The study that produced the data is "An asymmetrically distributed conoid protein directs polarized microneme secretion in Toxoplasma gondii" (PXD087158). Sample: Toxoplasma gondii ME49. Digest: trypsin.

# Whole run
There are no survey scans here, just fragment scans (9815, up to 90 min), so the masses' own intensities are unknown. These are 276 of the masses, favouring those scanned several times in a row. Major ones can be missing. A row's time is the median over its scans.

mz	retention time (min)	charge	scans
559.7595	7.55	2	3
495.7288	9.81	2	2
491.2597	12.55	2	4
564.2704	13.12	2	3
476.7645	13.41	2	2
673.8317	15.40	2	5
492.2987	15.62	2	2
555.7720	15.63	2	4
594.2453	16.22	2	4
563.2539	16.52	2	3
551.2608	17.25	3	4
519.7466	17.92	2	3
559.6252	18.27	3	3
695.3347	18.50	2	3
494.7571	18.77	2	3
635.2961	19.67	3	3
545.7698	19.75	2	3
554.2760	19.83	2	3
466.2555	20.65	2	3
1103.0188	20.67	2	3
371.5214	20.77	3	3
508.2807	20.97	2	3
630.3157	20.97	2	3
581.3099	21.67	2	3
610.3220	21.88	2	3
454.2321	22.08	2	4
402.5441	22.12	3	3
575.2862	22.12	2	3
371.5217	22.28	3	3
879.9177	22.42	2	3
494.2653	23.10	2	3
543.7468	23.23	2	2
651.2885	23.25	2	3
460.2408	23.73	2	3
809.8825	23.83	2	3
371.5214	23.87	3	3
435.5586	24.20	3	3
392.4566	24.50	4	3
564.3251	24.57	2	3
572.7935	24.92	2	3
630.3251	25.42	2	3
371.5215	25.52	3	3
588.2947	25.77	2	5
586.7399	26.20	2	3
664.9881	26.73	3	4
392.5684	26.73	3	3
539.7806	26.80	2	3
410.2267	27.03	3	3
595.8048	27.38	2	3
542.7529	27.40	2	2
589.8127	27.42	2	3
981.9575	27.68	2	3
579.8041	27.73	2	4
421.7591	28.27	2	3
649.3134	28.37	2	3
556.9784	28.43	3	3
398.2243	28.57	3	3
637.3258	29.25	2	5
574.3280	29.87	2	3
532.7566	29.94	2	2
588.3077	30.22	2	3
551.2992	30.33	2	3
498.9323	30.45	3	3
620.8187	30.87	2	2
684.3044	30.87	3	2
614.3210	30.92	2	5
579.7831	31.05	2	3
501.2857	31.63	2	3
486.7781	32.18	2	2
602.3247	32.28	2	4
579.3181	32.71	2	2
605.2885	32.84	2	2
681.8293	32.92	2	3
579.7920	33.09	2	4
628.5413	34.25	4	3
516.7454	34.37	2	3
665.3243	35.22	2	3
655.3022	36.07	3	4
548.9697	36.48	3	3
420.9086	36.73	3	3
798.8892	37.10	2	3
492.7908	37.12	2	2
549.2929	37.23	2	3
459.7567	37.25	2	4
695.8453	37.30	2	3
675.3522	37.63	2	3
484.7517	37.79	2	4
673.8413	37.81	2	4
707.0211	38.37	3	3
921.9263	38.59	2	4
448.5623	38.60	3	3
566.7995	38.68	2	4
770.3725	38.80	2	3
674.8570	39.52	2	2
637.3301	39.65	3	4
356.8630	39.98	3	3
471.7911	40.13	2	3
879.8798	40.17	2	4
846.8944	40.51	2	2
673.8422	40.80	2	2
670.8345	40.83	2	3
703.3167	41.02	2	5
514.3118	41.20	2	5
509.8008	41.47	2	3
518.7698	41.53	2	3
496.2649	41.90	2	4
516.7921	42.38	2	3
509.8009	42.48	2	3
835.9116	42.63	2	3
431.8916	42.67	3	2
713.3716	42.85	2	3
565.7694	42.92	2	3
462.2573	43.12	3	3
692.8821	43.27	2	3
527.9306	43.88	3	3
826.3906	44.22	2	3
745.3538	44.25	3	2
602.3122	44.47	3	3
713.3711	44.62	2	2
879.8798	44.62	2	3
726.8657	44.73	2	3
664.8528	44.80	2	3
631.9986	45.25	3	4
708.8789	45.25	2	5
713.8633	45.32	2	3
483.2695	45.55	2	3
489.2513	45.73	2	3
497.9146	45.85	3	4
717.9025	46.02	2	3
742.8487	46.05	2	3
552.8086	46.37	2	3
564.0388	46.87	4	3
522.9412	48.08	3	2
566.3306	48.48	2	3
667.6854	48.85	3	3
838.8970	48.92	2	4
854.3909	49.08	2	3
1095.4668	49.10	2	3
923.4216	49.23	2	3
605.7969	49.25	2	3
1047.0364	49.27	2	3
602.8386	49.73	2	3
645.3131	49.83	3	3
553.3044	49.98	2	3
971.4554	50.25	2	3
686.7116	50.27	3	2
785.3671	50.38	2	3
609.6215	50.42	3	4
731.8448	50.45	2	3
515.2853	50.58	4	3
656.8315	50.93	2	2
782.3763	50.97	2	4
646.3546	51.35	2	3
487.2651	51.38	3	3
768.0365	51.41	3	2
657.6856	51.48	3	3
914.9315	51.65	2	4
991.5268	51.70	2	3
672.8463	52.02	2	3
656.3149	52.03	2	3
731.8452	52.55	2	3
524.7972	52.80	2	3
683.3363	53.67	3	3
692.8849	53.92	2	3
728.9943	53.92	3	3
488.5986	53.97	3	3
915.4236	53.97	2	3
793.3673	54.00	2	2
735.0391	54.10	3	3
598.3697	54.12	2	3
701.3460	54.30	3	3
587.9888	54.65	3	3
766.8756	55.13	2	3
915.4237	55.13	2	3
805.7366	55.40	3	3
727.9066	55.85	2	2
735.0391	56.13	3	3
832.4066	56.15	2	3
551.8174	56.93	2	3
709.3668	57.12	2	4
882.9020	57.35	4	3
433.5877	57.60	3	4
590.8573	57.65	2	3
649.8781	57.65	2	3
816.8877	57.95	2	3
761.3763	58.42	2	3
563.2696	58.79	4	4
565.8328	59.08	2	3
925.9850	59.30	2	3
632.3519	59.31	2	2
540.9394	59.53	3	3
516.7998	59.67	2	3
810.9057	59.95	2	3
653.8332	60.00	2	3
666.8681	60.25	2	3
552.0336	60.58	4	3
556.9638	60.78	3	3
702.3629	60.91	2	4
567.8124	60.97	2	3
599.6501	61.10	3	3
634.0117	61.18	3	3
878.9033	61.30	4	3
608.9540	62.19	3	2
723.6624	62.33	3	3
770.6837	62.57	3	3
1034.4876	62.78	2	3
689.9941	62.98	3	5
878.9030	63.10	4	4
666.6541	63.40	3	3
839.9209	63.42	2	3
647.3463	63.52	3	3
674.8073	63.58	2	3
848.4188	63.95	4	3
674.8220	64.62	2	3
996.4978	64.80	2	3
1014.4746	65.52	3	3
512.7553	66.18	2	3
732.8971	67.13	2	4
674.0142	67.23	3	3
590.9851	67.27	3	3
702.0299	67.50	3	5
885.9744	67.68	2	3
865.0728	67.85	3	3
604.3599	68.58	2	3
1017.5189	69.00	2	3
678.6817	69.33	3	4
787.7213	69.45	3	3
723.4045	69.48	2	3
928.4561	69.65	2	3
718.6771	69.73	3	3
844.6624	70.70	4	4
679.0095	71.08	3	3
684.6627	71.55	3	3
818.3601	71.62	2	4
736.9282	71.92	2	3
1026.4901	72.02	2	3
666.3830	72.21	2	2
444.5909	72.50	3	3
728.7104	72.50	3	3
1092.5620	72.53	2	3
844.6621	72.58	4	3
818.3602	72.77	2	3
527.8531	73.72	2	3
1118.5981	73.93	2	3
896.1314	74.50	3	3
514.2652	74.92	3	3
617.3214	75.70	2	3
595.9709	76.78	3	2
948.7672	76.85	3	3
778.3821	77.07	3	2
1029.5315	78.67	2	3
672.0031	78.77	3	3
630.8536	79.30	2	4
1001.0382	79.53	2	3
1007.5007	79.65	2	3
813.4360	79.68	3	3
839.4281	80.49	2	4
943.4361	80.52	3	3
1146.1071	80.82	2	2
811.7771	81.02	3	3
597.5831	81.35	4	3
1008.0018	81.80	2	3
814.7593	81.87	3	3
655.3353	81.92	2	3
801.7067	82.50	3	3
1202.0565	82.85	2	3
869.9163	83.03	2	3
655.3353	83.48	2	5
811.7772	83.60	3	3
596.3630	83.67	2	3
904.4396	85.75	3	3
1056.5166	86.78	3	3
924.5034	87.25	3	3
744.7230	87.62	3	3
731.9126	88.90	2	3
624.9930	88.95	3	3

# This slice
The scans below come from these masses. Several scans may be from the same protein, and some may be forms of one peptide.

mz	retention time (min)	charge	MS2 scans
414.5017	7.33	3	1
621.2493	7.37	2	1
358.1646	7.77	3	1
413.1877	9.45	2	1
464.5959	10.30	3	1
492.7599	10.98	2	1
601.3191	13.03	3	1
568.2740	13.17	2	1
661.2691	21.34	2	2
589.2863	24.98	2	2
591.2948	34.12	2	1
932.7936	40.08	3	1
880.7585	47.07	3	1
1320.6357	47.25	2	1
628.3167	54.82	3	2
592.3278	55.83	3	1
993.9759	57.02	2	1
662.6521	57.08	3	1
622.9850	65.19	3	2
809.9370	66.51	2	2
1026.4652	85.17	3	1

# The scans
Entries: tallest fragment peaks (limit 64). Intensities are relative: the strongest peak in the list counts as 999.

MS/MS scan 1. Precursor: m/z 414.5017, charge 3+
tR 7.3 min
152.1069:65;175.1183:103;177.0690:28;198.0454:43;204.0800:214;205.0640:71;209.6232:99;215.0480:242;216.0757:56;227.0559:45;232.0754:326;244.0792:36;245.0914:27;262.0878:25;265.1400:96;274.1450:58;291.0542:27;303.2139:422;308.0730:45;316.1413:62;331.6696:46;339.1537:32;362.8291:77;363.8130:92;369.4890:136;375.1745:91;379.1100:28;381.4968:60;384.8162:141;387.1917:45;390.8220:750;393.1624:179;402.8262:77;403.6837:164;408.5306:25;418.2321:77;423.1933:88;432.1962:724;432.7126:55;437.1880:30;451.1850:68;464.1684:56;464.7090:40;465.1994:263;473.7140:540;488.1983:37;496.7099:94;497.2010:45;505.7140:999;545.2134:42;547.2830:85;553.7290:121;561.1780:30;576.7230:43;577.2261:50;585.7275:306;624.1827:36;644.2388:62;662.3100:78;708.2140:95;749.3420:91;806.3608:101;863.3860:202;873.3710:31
Assignments:
* 505.7140 = y9^2
* 390.8220 = y10^3
* 432.1962 = y8^2
* 473.7140 = y9-CH4SO^2
* 303.2139 = y2
* 232.0754 = b2
* 585.7275 = y10^2
* 204.0800 = a2
* 863.3860 = y8
* 403.6837 = y7^2
* 553.7290 = y10-CH4SO^2
* 175.1183 = y1
* 806.3608 = y7
* 209.6232 = y3^2
* 265.1400 = y4-H2O^2
* 496.7099 = y9-H2O^2
* 375.1745 = y6^2
* 749.3420 = y6
* 423.1933 = y8-H2O^2
* 547.2830 = y4
* 662.3100 = y5
* 205.0640 = internal-M(ox)G
* 274.1450 = y4^2
* 577.2261 = y10-H2O^2 13C
* 497.2010 = y9-NH3^2
* 308.0730 = internal-C(cam)M(ox)
* 576.7230 = y10-H2O^2
* 488.1983 = internal-DEDK
* 379.1100 = b3
* 177.0690 = internal-M(ox)G-CO
* 262.0878 = internal-M(ox)GG
Peptide call: AC(cam)M(ox)GGSDEDKR
Estimated confidence: 99%

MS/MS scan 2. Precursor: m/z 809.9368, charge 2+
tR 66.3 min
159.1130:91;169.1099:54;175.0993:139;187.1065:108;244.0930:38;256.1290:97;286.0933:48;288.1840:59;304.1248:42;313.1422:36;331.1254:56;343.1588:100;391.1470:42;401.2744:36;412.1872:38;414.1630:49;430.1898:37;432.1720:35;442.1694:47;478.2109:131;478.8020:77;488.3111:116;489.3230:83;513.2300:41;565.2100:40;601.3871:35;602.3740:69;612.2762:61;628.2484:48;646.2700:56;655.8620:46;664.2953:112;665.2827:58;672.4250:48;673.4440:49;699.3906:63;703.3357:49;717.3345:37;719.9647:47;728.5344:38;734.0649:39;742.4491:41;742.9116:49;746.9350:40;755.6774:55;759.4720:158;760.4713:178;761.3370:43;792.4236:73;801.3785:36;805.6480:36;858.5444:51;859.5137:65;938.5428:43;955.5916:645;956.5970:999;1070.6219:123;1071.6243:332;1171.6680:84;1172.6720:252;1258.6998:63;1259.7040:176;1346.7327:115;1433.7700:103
Assignments:
* 955.5916 = y9
* 759.4720 = y7
* 1070.6219 = y10
* 187.1065 = b2
* 343.1588 = b4-H2O
* 256.1290 = b3-H2O
* 159.1130 = a2
* 1171.6680 = y11
* 1258.6998 = y12
* 646.2700 = b7-H2O
* 858.5444 = y8
* 761.3370 = b8
* 391.1470 = internal-SSTD
* 742.4491 = y7-NH3
* 430.1898 = b5-H2O
Peptide call: VSSSSTDPVSALSLLR
Estimated confidence: 99%

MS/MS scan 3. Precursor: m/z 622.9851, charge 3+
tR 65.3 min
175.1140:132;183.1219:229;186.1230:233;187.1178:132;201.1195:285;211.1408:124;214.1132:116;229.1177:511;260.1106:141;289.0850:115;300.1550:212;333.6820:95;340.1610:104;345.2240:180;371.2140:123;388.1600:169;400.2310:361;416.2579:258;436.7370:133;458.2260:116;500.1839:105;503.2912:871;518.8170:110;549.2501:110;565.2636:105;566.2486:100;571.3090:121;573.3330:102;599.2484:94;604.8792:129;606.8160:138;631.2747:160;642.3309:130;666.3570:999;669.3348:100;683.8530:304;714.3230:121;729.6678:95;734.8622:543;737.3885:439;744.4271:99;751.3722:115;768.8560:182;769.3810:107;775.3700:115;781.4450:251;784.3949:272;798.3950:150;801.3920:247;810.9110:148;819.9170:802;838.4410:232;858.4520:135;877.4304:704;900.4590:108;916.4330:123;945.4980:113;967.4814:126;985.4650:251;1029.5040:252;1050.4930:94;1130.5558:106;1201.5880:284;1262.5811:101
Assignments:
* 666.3570 = y6
* 503.2912 = y5
* 819.9170 = y15^2
* 877.4304 = y16^2
* 734.8622 = y13^2
* 229.1177 = b2
* 737.3885 = y7
* 1201.5880 = b11
* 784.3949 = y14^2
* 416.2579 = y4
* 1029.5040 = b9
* 801.3920 = b7
* 838.4410 = y8
* 300.1550 = b3
* 345.2240 = y3
* 810.9110 = y15-H2O^2
* 967.4814 = y9
* 900.4590 = b8
* 1130.5558 = b10
* 333.6820 = y6^2
Peptide call: LDAVMRDVETAYSAVAR
Estimated confidence: 99%

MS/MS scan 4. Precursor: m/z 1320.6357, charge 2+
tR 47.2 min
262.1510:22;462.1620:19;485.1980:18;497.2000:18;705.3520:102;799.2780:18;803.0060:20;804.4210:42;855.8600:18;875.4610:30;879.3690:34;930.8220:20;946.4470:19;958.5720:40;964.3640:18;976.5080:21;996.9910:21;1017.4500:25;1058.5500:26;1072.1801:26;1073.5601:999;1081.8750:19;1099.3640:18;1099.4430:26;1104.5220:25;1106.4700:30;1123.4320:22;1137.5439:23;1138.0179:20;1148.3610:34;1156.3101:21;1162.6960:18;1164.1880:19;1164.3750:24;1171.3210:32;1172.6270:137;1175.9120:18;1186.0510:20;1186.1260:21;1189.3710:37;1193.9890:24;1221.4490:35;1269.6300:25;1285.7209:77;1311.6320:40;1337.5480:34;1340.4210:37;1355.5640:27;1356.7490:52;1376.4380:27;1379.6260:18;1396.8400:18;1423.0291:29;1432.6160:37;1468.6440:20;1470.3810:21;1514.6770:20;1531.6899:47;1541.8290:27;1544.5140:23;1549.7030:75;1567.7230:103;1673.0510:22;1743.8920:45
Assignments:
* 1073.5601 = y11
* 1172.6270 = y12
* 1567.7230 = b17
* 705.3520 = y7
* 1285.7209 = y13
* 1549.7030 = b17-H2O
* 1356.7490 = y14
* 1743.8920 = y18
* 804.4210 = y8
* 1311.6320 = precursor-H2O^2
* 879.3690 = b10-H2O
* 1337.5480 = b15-H2O
* 875.4610 = y9
* 1355.5640 = b15
* 1541.8290 = y16
* 1099.4430 = b12
* 262.1510 = y2
* 976.5080 = y10
* 1468.6440 = b16
Peptide call: TSSSTSASSTSDANALVPTAVGSEAVSR
Estimated confidence: 90%

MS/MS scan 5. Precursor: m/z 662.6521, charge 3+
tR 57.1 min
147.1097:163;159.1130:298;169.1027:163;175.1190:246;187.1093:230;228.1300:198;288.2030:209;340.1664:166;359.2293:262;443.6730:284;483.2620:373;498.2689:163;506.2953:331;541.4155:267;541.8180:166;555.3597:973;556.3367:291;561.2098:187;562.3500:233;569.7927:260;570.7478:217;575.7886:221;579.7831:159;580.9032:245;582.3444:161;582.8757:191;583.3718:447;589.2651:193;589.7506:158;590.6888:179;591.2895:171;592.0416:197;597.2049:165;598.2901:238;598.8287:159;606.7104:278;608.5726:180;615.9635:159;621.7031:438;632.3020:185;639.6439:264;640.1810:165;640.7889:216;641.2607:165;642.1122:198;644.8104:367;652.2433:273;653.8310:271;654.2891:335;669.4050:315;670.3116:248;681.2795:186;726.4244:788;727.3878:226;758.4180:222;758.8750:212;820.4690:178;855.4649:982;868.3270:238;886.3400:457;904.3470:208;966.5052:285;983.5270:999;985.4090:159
Assignments:
* 983.5270 = y9
* 855.4649 = y8
* 555.3597 = y5
* 726.4244 = y7
* 886.3400 = b9-H2O
* 483.2620 = y9-H2O^2
* 669.4050 = y6
* 966.5052 = y9-NH3
* 652.2433 = b7-H2O
* 175.1190 = y1
* 288.2030 = y2
* 904.3470 = b9
* 985.4090 = b10-H2O
Peptide call: M(ox)GSGFSSFSVQEGNPVALR
Estimated confidence: 90%

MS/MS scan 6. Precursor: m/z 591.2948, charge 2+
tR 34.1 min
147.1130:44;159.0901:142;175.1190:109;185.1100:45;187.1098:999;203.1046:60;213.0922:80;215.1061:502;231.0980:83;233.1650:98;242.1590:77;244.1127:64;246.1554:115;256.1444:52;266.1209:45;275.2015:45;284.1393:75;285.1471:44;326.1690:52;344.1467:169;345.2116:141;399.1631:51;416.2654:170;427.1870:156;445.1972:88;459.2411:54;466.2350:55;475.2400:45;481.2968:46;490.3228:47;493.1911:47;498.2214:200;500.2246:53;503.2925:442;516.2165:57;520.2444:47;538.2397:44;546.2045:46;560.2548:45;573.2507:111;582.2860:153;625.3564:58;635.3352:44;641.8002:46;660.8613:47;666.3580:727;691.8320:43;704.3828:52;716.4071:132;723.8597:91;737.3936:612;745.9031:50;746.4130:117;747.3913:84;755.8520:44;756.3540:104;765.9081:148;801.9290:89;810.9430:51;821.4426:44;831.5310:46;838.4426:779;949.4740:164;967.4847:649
Against scan 3, the neutral mass is about 685.36 Da lighter. The peaks in common include scan 3's y4, y5, y6, y7, y8 and y9. Moved by the same mass: scan 3's b8 to 215.1061 (b2 here), b9 to 344.1467 (b3 here), b10 to 445.1972 (b4 here).
Assignments:
* 187.1098 = a2
* 838.4426 = y8
* 666.3580 = y6
* 967.4847 = y9
* 737.3936 = y7
* 215.1061 = b2
* 503.2925 = y5
* 498.2214 = b5-H2O
* 416.2654 = y4
* 344.1467 = b3
* 949.4740 = y9-H2O
* 427.1870 = b4-H2O
* 582.2860 = precursor-H2O^2
* 246.1554 = y2
* 175.1190 = y1
* 445.1972 = b4
* 231.0980 = internal-ET
* 203.1046 = internal-ET-CO
* 475.2400 = y9-H2O^2
Peptide call: DVETAYSAVAR
Estimated confidence: 99%

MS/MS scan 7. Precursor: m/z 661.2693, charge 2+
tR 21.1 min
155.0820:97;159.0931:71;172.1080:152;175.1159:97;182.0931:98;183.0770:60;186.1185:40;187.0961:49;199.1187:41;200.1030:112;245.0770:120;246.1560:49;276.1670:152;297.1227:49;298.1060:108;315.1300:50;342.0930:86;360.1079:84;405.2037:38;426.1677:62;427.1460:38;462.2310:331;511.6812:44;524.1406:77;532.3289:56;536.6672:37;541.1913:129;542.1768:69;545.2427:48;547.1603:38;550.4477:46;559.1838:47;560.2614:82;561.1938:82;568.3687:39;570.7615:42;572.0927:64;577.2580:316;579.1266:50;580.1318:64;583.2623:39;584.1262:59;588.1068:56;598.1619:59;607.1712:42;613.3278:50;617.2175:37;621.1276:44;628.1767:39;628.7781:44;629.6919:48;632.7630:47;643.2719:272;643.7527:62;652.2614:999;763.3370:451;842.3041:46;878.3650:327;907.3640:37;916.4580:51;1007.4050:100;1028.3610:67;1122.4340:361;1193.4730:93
Assignments:
* 652.2614 = precursor-H2O^2
* 763.3370 = y6
* 1122.4340 = y9
* 462.2310 = y4
* 878.3650 = y7
* 577.2580 = y5
* 172.1080 = a2
* 276.1670 = y2
* 541.1913 = b5-H2O
* 245.0770 = internal-DE
* 200.1030 = b2
* 298.1060 = b3-NH3
* 1007.4050 = y8
* 182.0931 = b2-H2O
* 1193.4730 = y10
* 159.0931 = W immonium
* 542.1768 = b5-NH3
* 1028.3610 = b9-H2O
* 183.0770 = b2-NH3
* 315.1300 = b3
* 297.1227 = b3-H2O
* 427.1460 = b4-NH3
Peptide call: QADEDWDGETR
Estimated confidence: 99%

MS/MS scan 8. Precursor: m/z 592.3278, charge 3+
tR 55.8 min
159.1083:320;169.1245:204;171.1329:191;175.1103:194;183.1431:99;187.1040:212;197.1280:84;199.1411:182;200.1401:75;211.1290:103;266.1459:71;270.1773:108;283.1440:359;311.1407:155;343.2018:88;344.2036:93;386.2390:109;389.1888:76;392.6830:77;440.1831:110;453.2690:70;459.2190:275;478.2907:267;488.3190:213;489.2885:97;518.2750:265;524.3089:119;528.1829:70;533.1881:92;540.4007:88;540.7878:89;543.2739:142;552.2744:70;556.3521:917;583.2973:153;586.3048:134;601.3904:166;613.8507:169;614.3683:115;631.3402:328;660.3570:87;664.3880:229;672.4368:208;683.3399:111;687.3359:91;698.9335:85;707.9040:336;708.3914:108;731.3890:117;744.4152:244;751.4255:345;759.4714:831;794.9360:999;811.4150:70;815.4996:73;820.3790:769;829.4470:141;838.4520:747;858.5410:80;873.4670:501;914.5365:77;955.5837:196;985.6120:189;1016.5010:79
Assignments: none
Peptide call: unknown

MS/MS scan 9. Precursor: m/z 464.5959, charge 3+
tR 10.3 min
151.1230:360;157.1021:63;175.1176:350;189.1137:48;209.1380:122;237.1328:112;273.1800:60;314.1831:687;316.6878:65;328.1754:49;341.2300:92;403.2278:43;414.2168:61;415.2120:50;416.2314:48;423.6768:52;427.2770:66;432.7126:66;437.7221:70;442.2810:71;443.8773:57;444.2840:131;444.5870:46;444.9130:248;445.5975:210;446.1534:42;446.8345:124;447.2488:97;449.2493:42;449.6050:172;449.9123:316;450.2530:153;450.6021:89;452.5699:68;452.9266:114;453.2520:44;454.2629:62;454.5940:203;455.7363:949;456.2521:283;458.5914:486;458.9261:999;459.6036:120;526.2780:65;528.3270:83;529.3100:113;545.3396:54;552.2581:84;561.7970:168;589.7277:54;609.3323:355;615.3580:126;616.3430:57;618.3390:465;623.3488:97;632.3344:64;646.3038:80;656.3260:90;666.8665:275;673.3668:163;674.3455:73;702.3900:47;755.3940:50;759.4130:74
Assignments:
* 458.5914 = precursor-H2O^3
* 618.3390 = y12^2
* 609.3323 = b12^2
* 175.1176 = y1
* 561.7970 = y11^2
* 673.3668 = b7
* 615.3580 = y5-NH3
* 529.3100 = b5
* 341.2300 = b3
* 528.3270 = y4-NH3
* 759.4130 = y7-NH3
* 442.2810 = b4
* 427.2770 = y3-NH3
* 526.2780 = y10^2
* 273.1800 = y4^2
* 616.3430 = b6
* 415.2120 = b9-H2O^2
* 702.3900 = y6-NH3
Peptide call: RLATSSGSSTIRR
Estimated confidence: 99%

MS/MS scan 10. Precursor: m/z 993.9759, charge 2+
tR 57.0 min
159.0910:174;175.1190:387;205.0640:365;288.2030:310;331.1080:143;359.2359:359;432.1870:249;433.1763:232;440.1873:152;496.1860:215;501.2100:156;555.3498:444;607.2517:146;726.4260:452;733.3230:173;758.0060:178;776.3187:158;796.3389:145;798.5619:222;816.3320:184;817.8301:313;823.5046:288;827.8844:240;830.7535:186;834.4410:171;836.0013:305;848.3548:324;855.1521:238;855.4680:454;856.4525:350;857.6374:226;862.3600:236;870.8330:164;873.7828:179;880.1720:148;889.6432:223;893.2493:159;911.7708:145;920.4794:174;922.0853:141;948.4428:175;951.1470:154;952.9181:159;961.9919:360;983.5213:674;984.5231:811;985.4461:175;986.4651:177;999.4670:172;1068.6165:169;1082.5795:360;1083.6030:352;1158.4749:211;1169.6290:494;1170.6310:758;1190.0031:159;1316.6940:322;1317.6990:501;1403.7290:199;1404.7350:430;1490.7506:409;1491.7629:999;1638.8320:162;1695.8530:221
Assignments:
* 1491.7629 = y14 13C
* 984.5231 = y9 13C
* 1170.6310 = y11 13C
* 983.5213 = y9
* 1317.6990 = y12 13C
* 1169.6290 = y11
* 855.4680 = y8
* 726.4260 = y7
* 1404.7350 = y13 13C
* 1490.7506 = y14
* 175.1190 = y1
* 205.0640 = b2
* 359.2359 = y3
* 1316.6940 = y12
* 288.2030 = y2
* 432.1870 = b5-CH4SO
* 496.1860 = b5
* 1403.7290 = y13
* 331.1080 = b4-H2O
Peptide call: M(ox)GSGFSSFSVQEGNPVALR at M+1
Estimated confidence: 99%

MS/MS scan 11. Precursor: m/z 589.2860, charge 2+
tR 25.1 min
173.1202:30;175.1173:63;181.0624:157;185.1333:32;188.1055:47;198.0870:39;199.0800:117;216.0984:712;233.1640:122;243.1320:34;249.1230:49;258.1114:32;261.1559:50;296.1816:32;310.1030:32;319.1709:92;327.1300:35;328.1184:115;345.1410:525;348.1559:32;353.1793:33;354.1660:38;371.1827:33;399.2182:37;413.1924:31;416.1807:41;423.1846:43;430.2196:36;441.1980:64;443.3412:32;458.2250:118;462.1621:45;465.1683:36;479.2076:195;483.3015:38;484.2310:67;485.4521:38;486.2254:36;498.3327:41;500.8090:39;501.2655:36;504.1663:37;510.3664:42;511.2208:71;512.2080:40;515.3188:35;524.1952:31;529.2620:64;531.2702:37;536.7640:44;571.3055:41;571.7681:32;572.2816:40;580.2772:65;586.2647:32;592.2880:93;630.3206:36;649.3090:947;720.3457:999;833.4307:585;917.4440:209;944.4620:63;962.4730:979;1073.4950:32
Assignments:
* 720.3457 = y7
* 962.4730 = y9
* 649.3090 = y6
* 216.0984 = b2
* 833.4307 = y8
* 345.1410 = b3
* 479.2076 = y4
* 458.2250 = b4
* 592.2880 = y5
* 319.1709 = y3
* 580.2772 = precursor-H2O^2
* 441.1980 = b4-NH3
* 529.2620 = b5
* 944.4620 = y9-H2O
* 175.1173 = y1
* 188.1055 = a2
* 536.7640 = y10-H2O^2
* 198.0870 = b2-H2O
* 501.2655 = a5
* 327.1300 = b3-H2O
* 243.1320 = internal-EL
Peptide call: SQELAGLC(cam)GSR
Estimated confidence: 99%

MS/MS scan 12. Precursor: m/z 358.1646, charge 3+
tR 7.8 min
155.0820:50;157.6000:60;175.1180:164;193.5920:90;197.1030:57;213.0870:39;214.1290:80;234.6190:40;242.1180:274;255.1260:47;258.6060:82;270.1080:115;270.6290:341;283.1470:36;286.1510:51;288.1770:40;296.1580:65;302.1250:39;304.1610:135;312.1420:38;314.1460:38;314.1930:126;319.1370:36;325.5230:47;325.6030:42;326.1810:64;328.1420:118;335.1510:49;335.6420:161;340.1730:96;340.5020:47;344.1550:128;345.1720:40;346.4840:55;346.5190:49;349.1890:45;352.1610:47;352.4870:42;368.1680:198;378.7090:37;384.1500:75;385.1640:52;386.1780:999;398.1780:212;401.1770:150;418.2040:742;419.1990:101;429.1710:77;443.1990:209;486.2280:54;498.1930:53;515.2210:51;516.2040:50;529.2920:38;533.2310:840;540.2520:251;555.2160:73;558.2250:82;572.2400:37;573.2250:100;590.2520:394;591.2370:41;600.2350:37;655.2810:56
Assignments:
* 386.1780 = b4
* 533.2310 = y4
* 418.2040 = y3
* 590.2520 = y5
* 270.6290 = b6^2
* 242.1180 = b5^2
* 540.2520 = b6
* 368.1680 = b4-H2O
* 175.1180 = y1
* 335.6420 = y6-NH3^2
* 401.1770 = y3-NH3
* 304.1610 = y2
* 344.1550 = y6^2
* 328.1420 = b7^2
* 270.1080 = internal-GDP
* 573.2250 = y5-NH3
* 193.5920 = b4^2
* 258.6060 = y4-NH3^2
* 214.1290 = b2
* 384.1500 = internal-PGDN
* 197.1030 = b2-NH3
* 655.2810 = b7
* 385.1640 = b8^2
* 286.1510 = y2-H2O
* 515.2210 = y4-H2O
* 155.0820 = internal-PG
* 516.2040 = y4-NH3
* 335.1510 = y6-H2O^2
* 352.1610 = precursor-H2O^3
* 352.4870 = precursor-NH3^3
* 213.0870 = internal-DP
* 572.2400 = y5-H2O
* 319.1370 = b7-H2O^2
Peptide call: GRGDPGDNER
Estimated confidence: 99%

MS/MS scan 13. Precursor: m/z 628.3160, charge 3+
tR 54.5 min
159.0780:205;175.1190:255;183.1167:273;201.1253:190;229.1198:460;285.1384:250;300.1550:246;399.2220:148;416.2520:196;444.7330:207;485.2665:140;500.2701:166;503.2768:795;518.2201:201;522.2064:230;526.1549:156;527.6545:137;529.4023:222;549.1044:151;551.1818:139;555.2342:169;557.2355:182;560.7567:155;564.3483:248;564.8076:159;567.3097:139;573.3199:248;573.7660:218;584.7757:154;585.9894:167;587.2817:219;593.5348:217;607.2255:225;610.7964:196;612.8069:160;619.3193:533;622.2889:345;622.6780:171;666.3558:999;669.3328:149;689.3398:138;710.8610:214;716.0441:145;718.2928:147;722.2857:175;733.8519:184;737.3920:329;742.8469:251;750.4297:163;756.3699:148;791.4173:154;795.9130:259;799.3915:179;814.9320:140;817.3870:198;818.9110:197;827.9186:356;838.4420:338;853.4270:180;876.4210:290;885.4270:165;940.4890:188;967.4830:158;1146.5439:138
Relative to scan 3, this peptide measures about 15.99 Da heavier. Recurring here: that scan's b2, b3, y6, y7, y8 and y9. Moved by the same mass, divided by the ion's charge: scan 3's b7 to 817.3870, b10 to 1146.5439, y15^2 to 827.9186, y16^2 to 885.4270.
Assignments:
* 666.3558 = y6
* 229.1198 = b2
* 827.9186 = y15^2
* 838.4420 = y8
* 737.3920 = y7
* 876.4210 = y16-H2O^2
* 795.9130 = y15-CH4SO^2
* 175.1190 = y1
* 300.1550 = b3
* 817.3870 = b7
* 818.9110 = y15-H2O^2
* 201.1253 = a2
* 733.8519 = y13-H2O^2
* 853.4270 = y16-CH4SO^2
* 885.4270 = y16^2
* 967.4830 = y9
* 399.2220 = b4
* 1146.5439 = b10
Peptide call: LDAVM(ox)RDVETAYSAVAR
Estimated confidence: 99%

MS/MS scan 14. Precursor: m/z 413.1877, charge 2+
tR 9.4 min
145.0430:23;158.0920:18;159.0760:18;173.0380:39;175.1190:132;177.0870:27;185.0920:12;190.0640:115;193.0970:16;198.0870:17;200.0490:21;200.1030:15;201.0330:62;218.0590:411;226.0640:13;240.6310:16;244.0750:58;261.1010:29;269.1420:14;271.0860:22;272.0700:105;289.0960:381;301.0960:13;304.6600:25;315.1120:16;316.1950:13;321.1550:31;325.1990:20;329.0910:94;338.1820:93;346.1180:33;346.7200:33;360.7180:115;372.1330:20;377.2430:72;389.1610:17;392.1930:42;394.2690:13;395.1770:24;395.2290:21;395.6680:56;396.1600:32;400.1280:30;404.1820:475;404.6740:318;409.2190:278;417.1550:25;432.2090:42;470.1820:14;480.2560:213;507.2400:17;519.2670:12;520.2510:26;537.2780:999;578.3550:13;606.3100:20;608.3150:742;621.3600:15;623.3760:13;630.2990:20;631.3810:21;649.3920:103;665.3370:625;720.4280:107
Assignments:
* 537.2780 = y5
* 608.3150 = y6
* 665.3370 = y7
* 404.1820 = precursor-H2O^2
* 218.0590 = b2
* 289.0960 = b3
* 404.6740 = precursor-NH3^2
* 409.2190 = y3
* 480.2560 = y4
* 175.1190 = y1
* 190.0640 = a2
* 338.1820 = y2
* 392.1930 = y3-NH3
* 346.1180 = b4
* 321.1550 = y2-NH3
* 261.1010 = a3
* 520.2510 = y5-NH3
* 304.6600 = y6^2
* 417.1550 = b5
* 271.0860 = b3-H2O
* 200.0490 = b2-H2O
* 158.0920 = y1-NH3
* 389.1610 = a5
* 240.6310 = y4^2
* 200.1030 = internal-AGA
* 269.1420 = y5^2
* 470.1820 = b6-H2O
Peptide call: C(cam)GAGAAYR
Estimated confidence: 99%

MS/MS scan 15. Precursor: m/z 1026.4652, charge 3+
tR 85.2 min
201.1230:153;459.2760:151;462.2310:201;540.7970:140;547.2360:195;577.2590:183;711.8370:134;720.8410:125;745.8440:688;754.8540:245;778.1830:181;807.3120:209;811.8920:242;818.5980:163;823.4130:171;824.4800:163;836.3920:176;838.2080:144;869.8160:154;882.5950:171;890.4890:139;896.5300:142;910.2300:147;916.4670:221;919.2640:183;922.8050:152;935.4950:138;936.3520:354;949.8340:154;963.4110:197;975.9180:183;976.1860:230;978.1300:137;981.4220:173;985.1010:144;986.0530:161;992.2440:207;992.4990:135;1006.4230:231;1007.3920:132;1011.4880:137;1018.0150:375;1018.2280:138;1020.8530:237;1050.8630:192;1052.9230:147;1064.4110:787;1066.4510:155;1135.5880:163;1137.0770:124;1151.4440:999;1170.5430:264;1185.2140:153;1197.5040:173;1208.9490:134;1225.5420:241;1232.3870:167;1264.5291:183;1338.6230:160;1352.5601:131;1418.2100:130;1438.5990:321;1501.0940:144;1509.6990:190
Assignments:
* 1151.4440 = y11
* 1064.4110 = y10
* 936.3520 = y8
* 1438.5990 = y14
* 1225.5420 = b12
* 807.3120 = y7
* 462.2310 = y4
* 963.4110 = b10-H2O
* 547.2360 = b6
* 1264.5291 = y12
* 577.2590 = y5
* 981.4220 = b10
* 1338.6230 = b13
* 1007.3920 = y9
Peptide call: TSGDSVSSM(ox)LPFLTSLSSISGAEDDDGTER
Estimated confidence: 90%

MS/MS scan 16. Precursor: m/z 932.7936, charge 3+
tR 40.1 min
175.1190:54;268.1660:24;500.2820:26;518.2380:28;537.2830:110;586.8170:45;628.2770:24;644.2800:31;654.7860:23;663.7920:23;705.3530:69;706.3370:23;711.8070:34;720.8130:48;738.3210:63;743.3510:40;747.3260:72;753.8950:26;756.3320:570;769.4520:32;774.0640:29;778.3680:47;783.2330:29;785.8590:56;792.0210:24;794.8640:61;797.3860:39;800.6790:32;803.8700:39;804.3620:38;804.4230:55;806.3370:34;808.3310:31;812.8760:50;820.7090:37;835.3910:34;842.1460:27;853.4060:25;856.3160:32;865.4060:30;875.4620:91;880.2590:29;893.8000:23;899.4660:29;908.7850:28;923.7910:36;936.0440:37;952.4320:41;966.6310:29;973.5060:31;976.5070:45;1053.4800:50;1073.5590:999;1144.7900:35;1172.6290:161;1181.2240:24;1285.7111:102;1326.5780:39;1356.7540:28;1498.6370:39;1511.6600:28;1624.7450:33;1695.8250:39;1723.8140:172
Relative to scan 4, the neutral mass is about 156.10 Da heavier. The peaks in common include that scan's y7, y8, y9, y10, y11, y12, y13 and y14. Shifted by that mass: scan 4's b15 to 1511.6600 (b16 here), b16 to 1624.7450 (b17 here), b17 to 1723.8140 (b18 here).
Assignments:
* 1073.5590 = y11
* 756.3320 = b16^2
* 1723.8140 = b18
* 1172.6290 = y12
* 537.2830 = y11^2
* 1285.7111 = y13
* 875.4620 = y9
* 747.3260 = b16-H2O^2
* 705.3530 = y7
* 804.4230 = y8
* 175.1190 = y1
* 1053.4800 = b11
* 812.8760 = b17^2
* 720.8130 = b15^2
* 778.3680 = b8
* 976.5070 = y10
* 586.8170 = y12^2
* 952.4320 = b10
* 803.8700 = b17-H2O^2
* 1695.8250 = a18
* 1326.5780 = b14
* 804.3620 = b17-NH3^2
* 711.8070 = b15-H2O^2
* 1624.7450 = b17
* 865.4060 = b9
* 1511.6600 = b16
* 518.2380 = b11-H2O^2
* 1356.7540 = y14
* 853.4060 = b18-H2O^2
* 628.2770 = b13^2
* 654.7860 = b14-H2O^2
* 663.7920 = b14^2
Peptide call: RTSSSTSASSTSDANALVPTAVGSEAVSR
Estimated confidence: 99%

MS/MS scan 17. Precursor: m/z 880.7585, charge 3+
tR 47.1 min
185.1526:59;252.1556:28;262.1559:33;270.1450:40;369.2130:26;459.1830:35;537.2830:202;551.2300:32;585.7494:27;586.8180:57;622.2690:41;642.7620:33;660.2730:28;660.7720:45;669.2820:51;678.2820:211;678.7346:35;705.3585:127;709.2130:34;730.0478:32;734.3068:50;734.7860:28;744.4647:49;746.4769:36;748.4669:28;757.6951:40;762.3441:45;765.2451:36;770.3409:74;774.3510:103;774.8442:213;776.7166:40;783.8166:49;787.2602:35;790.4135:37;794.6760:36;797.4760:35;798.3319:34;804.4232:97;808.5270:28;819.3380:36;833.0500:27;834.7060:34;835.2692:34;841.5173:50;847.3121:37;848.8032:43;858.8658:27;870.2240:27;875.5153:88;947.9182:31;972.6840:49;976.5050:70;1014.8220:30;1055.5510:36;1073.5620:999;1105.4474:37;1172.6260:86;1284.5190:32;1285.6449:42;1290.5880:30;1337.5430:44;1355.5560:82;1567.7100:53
The same neutral mass as scan 4, in a different charge state and at about the same time. Shared peaks include that scan's b15, b17, y7, y8, y10, y11 and y12.
Assignments:
* 1073.5620 = y11
* 537.2830 = y11^2
* 705.3585 = y7
* 804.4232 = y8
* 1172.6260 = y12
* 1355.5560 = b15
* 976.5050 = y10
* 586.8180 = y12^2
* 1567.7100 = b17
* 1337.5430 = b15-H2O
* 622.2690 = b7
* 270.1450 = internal-PTA
* 1055.5510 = y11-H2O
* 551.2300 = b6
* 1284.5190 = b14
* 369.2130 = internal-VPTA
Peptide call: TSSSTSASSTSDANALVPTAVGSEAVSR
Estimated confidence: 90%

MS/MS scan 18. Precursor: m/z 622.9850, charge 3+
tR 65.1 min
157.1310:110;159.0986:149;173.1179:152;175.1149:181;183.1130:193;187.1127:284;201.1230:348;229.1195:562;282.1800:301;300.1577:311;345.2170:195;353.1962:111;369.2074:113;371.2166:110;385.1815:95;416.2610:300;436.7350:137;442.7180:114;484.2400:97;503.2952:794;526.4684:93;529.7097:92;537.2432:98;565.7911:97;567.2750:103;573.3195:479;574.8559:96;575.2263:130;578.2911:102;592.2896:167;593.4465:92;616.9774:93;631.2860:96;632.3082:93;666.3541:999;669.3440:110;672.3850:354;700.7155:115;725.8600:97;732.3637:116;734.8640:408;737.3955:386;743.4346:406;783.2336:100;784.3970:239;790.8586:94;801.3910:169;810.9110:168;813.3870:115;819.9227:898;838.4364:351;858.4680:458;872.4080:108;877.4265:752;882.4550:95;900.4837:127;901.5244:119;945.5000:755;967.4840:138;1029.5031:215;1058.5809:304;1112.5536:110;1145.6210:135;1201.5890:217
The same precursor as scan 3 and at about the same time. Recurring here: scan 3's y6, y7, y8, y9, y13^2, y14^2, y15^2 and y16^2.
Assignments:
* 666.3541 = y6
* 819.9227 = y15^2
* 503.2952 = y5
* 877.4265 = y16^2
* 229.1195 = b2
* 734.8640 = y13^2
* 737.3955 = y7
* 838.4364 = y8
* 201.1230 = a2
* 300.1577 = b3
* 416.2610 = y4
* 784.3970 = y14^2
* 1201.5890 = b11
* 1029.5031 = b9
* 801.3910 = b7
* 810.9110 = y15-H2O^2
* 592.2896 = b11-H2O^2
* 173.1179 = y3^2
* 967.4840 = y9
* 369.2074 = y7^2
* 669.3440 = y12^2
* 1112.5536 = b10-H2O
* 484.2400 = y9^2
* 725.8600 = y13-H2O^2
* 882.4550 = b8-H2O
* 616.9774 = precursor-H2O^3
Peptide call: LDAVMRDVETAYSAVAR
Estimated confidence: 99%
Probable second peptide in the scan: VSLSDAVDLVAR (2+), giving y8 858.4680, y9 945.5000, y10 1058.5809, y11 1145.6210

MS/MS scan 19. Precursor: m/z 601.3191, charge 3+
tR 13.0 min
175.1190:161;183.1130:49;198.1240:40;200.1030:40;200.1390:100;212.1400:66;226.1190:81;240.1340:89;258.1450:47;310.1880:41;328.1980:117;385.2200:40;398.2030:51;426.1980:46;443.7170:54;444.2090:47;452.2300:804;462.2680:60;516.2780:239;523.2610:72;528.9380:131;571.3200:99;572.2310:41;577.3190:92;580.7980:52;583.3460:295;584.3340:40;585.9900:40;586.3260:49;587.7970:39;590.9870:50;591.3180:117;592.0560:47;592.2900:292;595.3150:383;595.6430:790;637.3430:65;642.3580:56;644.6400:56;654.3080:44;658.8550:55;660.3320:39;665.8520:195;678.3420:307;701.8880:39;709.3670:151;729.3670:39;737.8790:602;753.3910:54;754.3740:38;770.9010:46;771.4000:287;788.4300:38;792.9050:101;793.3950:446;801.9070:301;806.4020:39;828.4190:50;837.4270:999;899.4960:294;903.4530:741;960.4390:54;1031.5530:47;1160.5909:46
Assignments:
* 837.4270 = y16^2
* 452.2300 = y8^2
* 595.6430 = precursor-NH3^3
* 903.4530 = y8
* 737.8790 = y14^2
* 793.3950 = y15-NH3^2
* 595.3150 = precursor-H2O^3
* 678.3420 = y6
* 801.9070 = y15^2
* 899.4960 = b9
* 771.4000 = b8
* 516.2780 = y9^2
* 665.8520 = y12^2
* 175.1190 = y1
* 709.3670 = y13^2
* 328.1980 = b3
* 792.9050 = y15-H2O^2
* 200.1390 = b2
* 240.1340 = internal-EK-H2O
* 226.1190 = internal-PQ
* 637.3430 = y11^2
* 462.2680 = y4
* 642.3580 = b7
* 753.3910 = b8-H2O
* 443.7170 = y8-NH3^2
* 580.7980 = y10^2
* 828.4190 = y16-H2O^2
* 183.1130 = b2-NH3
* 1031.5530 = y9
* 258.1450 = internal-EK
* 770.9010 = b15^2
* 1160.5909 = y10
* 310.1880 = b3-H2O
* 200.1030 = internal-AQ
* 198.1240 = internal-PQ-CO
* 385.2200 = b4
* 806.4020 = y7
* 729.3670 = y14-NH3^2
* 660.3320 = y6-H2O
* 754.3740 = b8-NH3
Peptide call: KAQGSGLEKPQSESLSR
Estimated confidence: 99%

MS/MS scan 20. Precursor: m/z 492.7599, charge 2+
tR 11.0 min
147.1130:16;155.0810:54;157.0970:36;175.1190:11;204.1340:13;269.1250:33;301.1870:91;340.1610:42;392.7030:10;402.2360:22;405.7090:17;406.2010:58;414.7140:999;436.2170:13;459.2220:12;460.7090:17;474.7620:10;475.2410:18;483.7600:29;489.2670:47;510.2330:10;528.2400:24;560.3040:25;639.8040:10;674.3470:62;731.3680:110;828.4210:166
Assignments:
* 414.7140 = y9^2
* 828.4210 = y9
* 731.3680 = y8
* 301.1870 = y3
* 674.3470 = y7
* 406.2010 = y9-NH3^2
* 155.0810 = internal-PG
* 489.2670 = y5
* 340.1610 = internal-PGNA
* 157.0970 = b2
* 269.1250 = internal-PGN
* 560.3040 = y6
* 528.2400 = internal-PGNAST
* 402.2360 = y4
* 405.7090 = y9-H2O^2
* 147.1130 = y1
* 204.1340 = y2
Peptide call: GVPGNASTPGK
Estimated confidence: 99%

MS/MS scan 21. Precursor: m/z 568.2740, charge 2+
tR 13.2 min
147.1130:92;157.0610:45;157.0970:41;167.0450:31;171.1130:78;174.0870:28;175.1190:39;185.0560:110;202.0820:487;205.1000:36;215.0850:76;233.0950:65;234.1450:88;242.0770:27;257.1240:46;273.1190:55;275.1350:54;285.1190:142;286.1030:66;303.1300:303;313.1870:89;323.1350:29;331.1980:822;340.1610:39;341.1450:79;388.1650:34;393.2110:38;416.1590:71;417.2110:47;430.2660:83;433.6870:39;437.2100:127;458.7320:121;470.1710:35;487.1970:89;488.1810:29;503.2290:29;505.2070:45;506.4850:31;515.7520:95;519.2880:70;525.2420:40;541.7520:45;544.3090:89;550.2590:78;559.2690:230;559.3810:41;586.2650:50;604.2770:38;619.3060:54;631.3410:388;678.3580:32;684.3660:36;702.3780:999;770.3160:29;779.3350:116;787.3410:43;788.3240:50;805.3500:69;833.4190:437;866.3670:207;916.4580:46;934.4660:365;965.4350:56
Assignments:
* 702.3780 = y7
* 331.1980 = y3
* 202.0820 = b2
* 833.4190 = y8
* 631.3410 = y6
* 934.4660 = y9
* 303.1300 = b3
* 559.2690 = precursor-H2O^2
* 285.1190 = b3-H2O
* 458.7320 = y9-H2O^2
* 185.0560 = b2-NH3
* 515.7520 = y10-H2O^2
* 147.1130 = y1
* 487.1970 = b5-H2O
* 313.1870 = y3-H2O
* 544.3090 = y5
* 234.1450 = y2
* 430.2660 = y4
* 215.0850 = internal-TM-H2O
* 416.1590 = b4-H2O
* 805.3500 = b8
* 286.1030 = b3-NH3
* 233.0950 = internal-TM
* 273.1190 = internal-ASN
* 275.1350 = a3
* 788.3240 = b8-NH3
* 417.2110 = y8^2
* 916.4580 = y9-H2O
* 505.2070 = b5
* 787.3410 = b8-H2O
* 205.1000 = internal-TM-CO
* 684.3660 = y7-H2O
* 488.1810 = b5-NH3
* 174.0870 = a2
Peptide call: SNTMASNVPSK
Estimated confidence: 99%

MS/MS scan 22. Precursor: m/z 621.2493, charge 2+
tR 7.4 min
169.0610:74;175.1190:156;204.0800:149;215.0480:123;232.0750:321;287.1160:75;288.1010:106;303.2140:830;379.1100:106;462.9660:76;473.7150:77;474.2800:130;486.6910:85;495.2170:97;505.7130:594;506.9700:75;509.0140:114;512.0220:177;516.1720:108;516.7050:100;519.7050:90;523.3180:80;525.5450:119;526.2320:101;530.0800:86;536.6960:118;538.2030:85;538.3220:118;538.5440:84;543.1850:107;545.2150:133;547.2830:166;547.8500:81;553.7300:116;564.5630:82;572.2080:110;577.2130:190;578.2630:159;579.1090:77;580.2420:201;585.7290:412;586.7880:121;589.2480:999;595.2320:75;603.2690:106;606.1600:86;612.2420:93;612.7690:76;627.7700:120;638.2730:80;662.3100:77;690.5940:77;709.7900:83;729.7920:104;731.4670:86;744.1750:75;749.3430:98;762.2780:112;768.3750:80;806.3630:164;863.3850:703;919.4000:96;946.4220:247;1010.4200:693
Same neutral mass as scan 1, in a different charge state and at about the same time. Recurring here: scan 1's y2, y4, y5, y6, y7, y8, y9^2 and y10^2.
Assignments:
* 589.2480 = precursor-CH4SO^2
* 303.2140 = y2
* 863.3850 = y8
* 1010.4200 = y9
* 505.7130 = y9^2
* 585.7290 = y10^2
* 232.0750 = b2
* 946.4220 = y9-CH4SO
* 577.2130 = y10-NH3^2
* 547.2830 = y4
* 806.3630 = y7
* 175.1190 = y1
* 204.0800 = a2
* 553.7300 = y10-CH4SO^2
* 379.1100 = b3
* 749.3430 = y6
* 612.2420 = precursor-H2O^2
* 662.3100 = y5
* 473.7150 = y9-CH4SO^2
Peptide call: AC(cam)M(ox)GGSDEDKR
Estimated confidence: 99%

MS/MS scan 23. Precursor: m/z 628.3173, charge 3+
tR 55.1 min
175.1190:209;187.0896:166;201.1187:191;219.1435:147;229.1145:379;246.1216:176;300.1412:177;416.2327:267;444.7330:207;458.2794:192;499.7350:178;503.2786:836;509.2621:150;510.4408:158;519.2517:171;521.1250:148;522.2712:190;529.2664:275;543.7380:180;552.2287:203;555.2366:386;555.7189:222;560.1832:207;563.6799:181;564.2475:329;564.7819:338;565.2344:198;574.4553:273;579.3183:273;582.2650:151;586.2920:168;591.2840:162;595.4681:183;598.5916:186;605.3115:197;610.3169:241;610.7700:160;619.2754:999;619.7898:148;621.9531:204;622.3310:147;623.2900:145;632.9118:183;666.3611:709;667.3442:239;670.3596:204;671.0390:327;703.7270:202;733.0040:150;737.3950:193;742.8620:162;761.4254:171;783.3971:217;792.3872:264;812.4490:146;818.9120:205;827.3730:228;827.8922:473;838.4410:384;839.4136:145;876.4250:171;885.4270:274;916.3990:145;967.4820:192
Same precursor as scan 13. Recurring here: that scan's b2, y1, y6, y7, y8, y9 and y16^2.
Assignments:
* 666.3611 = y6
* 838.4410 = y8
* 229.1145 = b2
* 885.4270 = y16^2
* 792.3872 = y14^2
* 783.3971 = y14-H2O^2
* 175.1190 = y1
* 818.9120 = y15-H2O^2
* 737.3950 = y7
* 967.4820 = y9
* 876.4250 = y16-H2O^2
* 742.8620 = y13^2
Peptide call: LDAVM(ox)RDVETAYSAVAR
Estimated confidence: 99%

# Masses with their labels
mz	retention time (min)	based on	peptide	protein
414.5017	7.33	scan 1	AC(cam)M(ox)GGSDEDKR	AP2XI2
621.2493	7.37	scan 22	AC(cam)M(ox)GGSDEDKR	AP2XI2
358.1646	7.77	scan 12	GRGDPGDNER	AP2XI2
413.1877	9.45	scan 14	C(cam)GAGAAYR	AP2XI2
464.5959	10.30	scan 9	RLATSSGSSTIRR	AP2XI2
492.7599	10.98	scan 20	GVPGNASTPGK	AP2XI2
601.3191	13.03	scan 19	KAQGSGLEKPQSESLSR	AP2XI2
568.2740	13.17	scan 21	SNTMASNVPSK	AP2XI2
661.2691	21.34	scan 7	QADEDWDGETR	AP2XI2
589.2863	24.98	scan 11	SQELAGLC(cam)GSR	AP2XI2
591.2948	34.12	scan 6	DVETAYSAVAR	AP2XI2
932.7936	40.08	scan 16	RTSSSTSASSTSDANALVPTAVGSEAVSR	AP2XI2
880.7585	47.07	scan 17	TSSSTSASSTSDANALVPTAVGSEAVSR	AP2XI2
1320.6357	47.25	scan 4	TSSSTSASSTSDANALVPTAVGSEAVSR	AP2XI2
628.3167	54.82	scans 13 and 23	LDAVM(ox)RDVETAYSAVAR	AP2XI2
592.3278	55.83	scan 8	unlabelled	-
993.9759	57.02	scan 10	M(ox)GSGFSSFSVQEGNPVALR at M+1	AP2XI2
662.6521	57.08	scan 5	M(ox)GSGFSSFSVQEGNPVALR	AP2XI2
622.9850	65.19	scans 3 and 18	LDAVMRDVETAYSAVAR	AP2XI2
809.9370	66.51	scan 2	VSSSSTDPVSALSLLR	AP2XI2
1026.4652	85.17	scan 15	TSGDSVSSM(ox)LPFLTSLSSISGAEDDDGTER	AP2XI2

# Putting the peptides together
- Scans 1, 2, 3, 4, 5, 6, 7, 9, 10, 11, 12, 13, 14, 15, 16, 17, 18, 19, 20, 21, 22 and 23: 16 peptides of AP2 domain transcription factor AP2XI-2 (AP2XI2, A0A125YJB8). These scans cover residues 30-45, 51-72, 94-164, 232-270, 275-293, 459-475, 513-530 and 533-543 of its 2243 residues.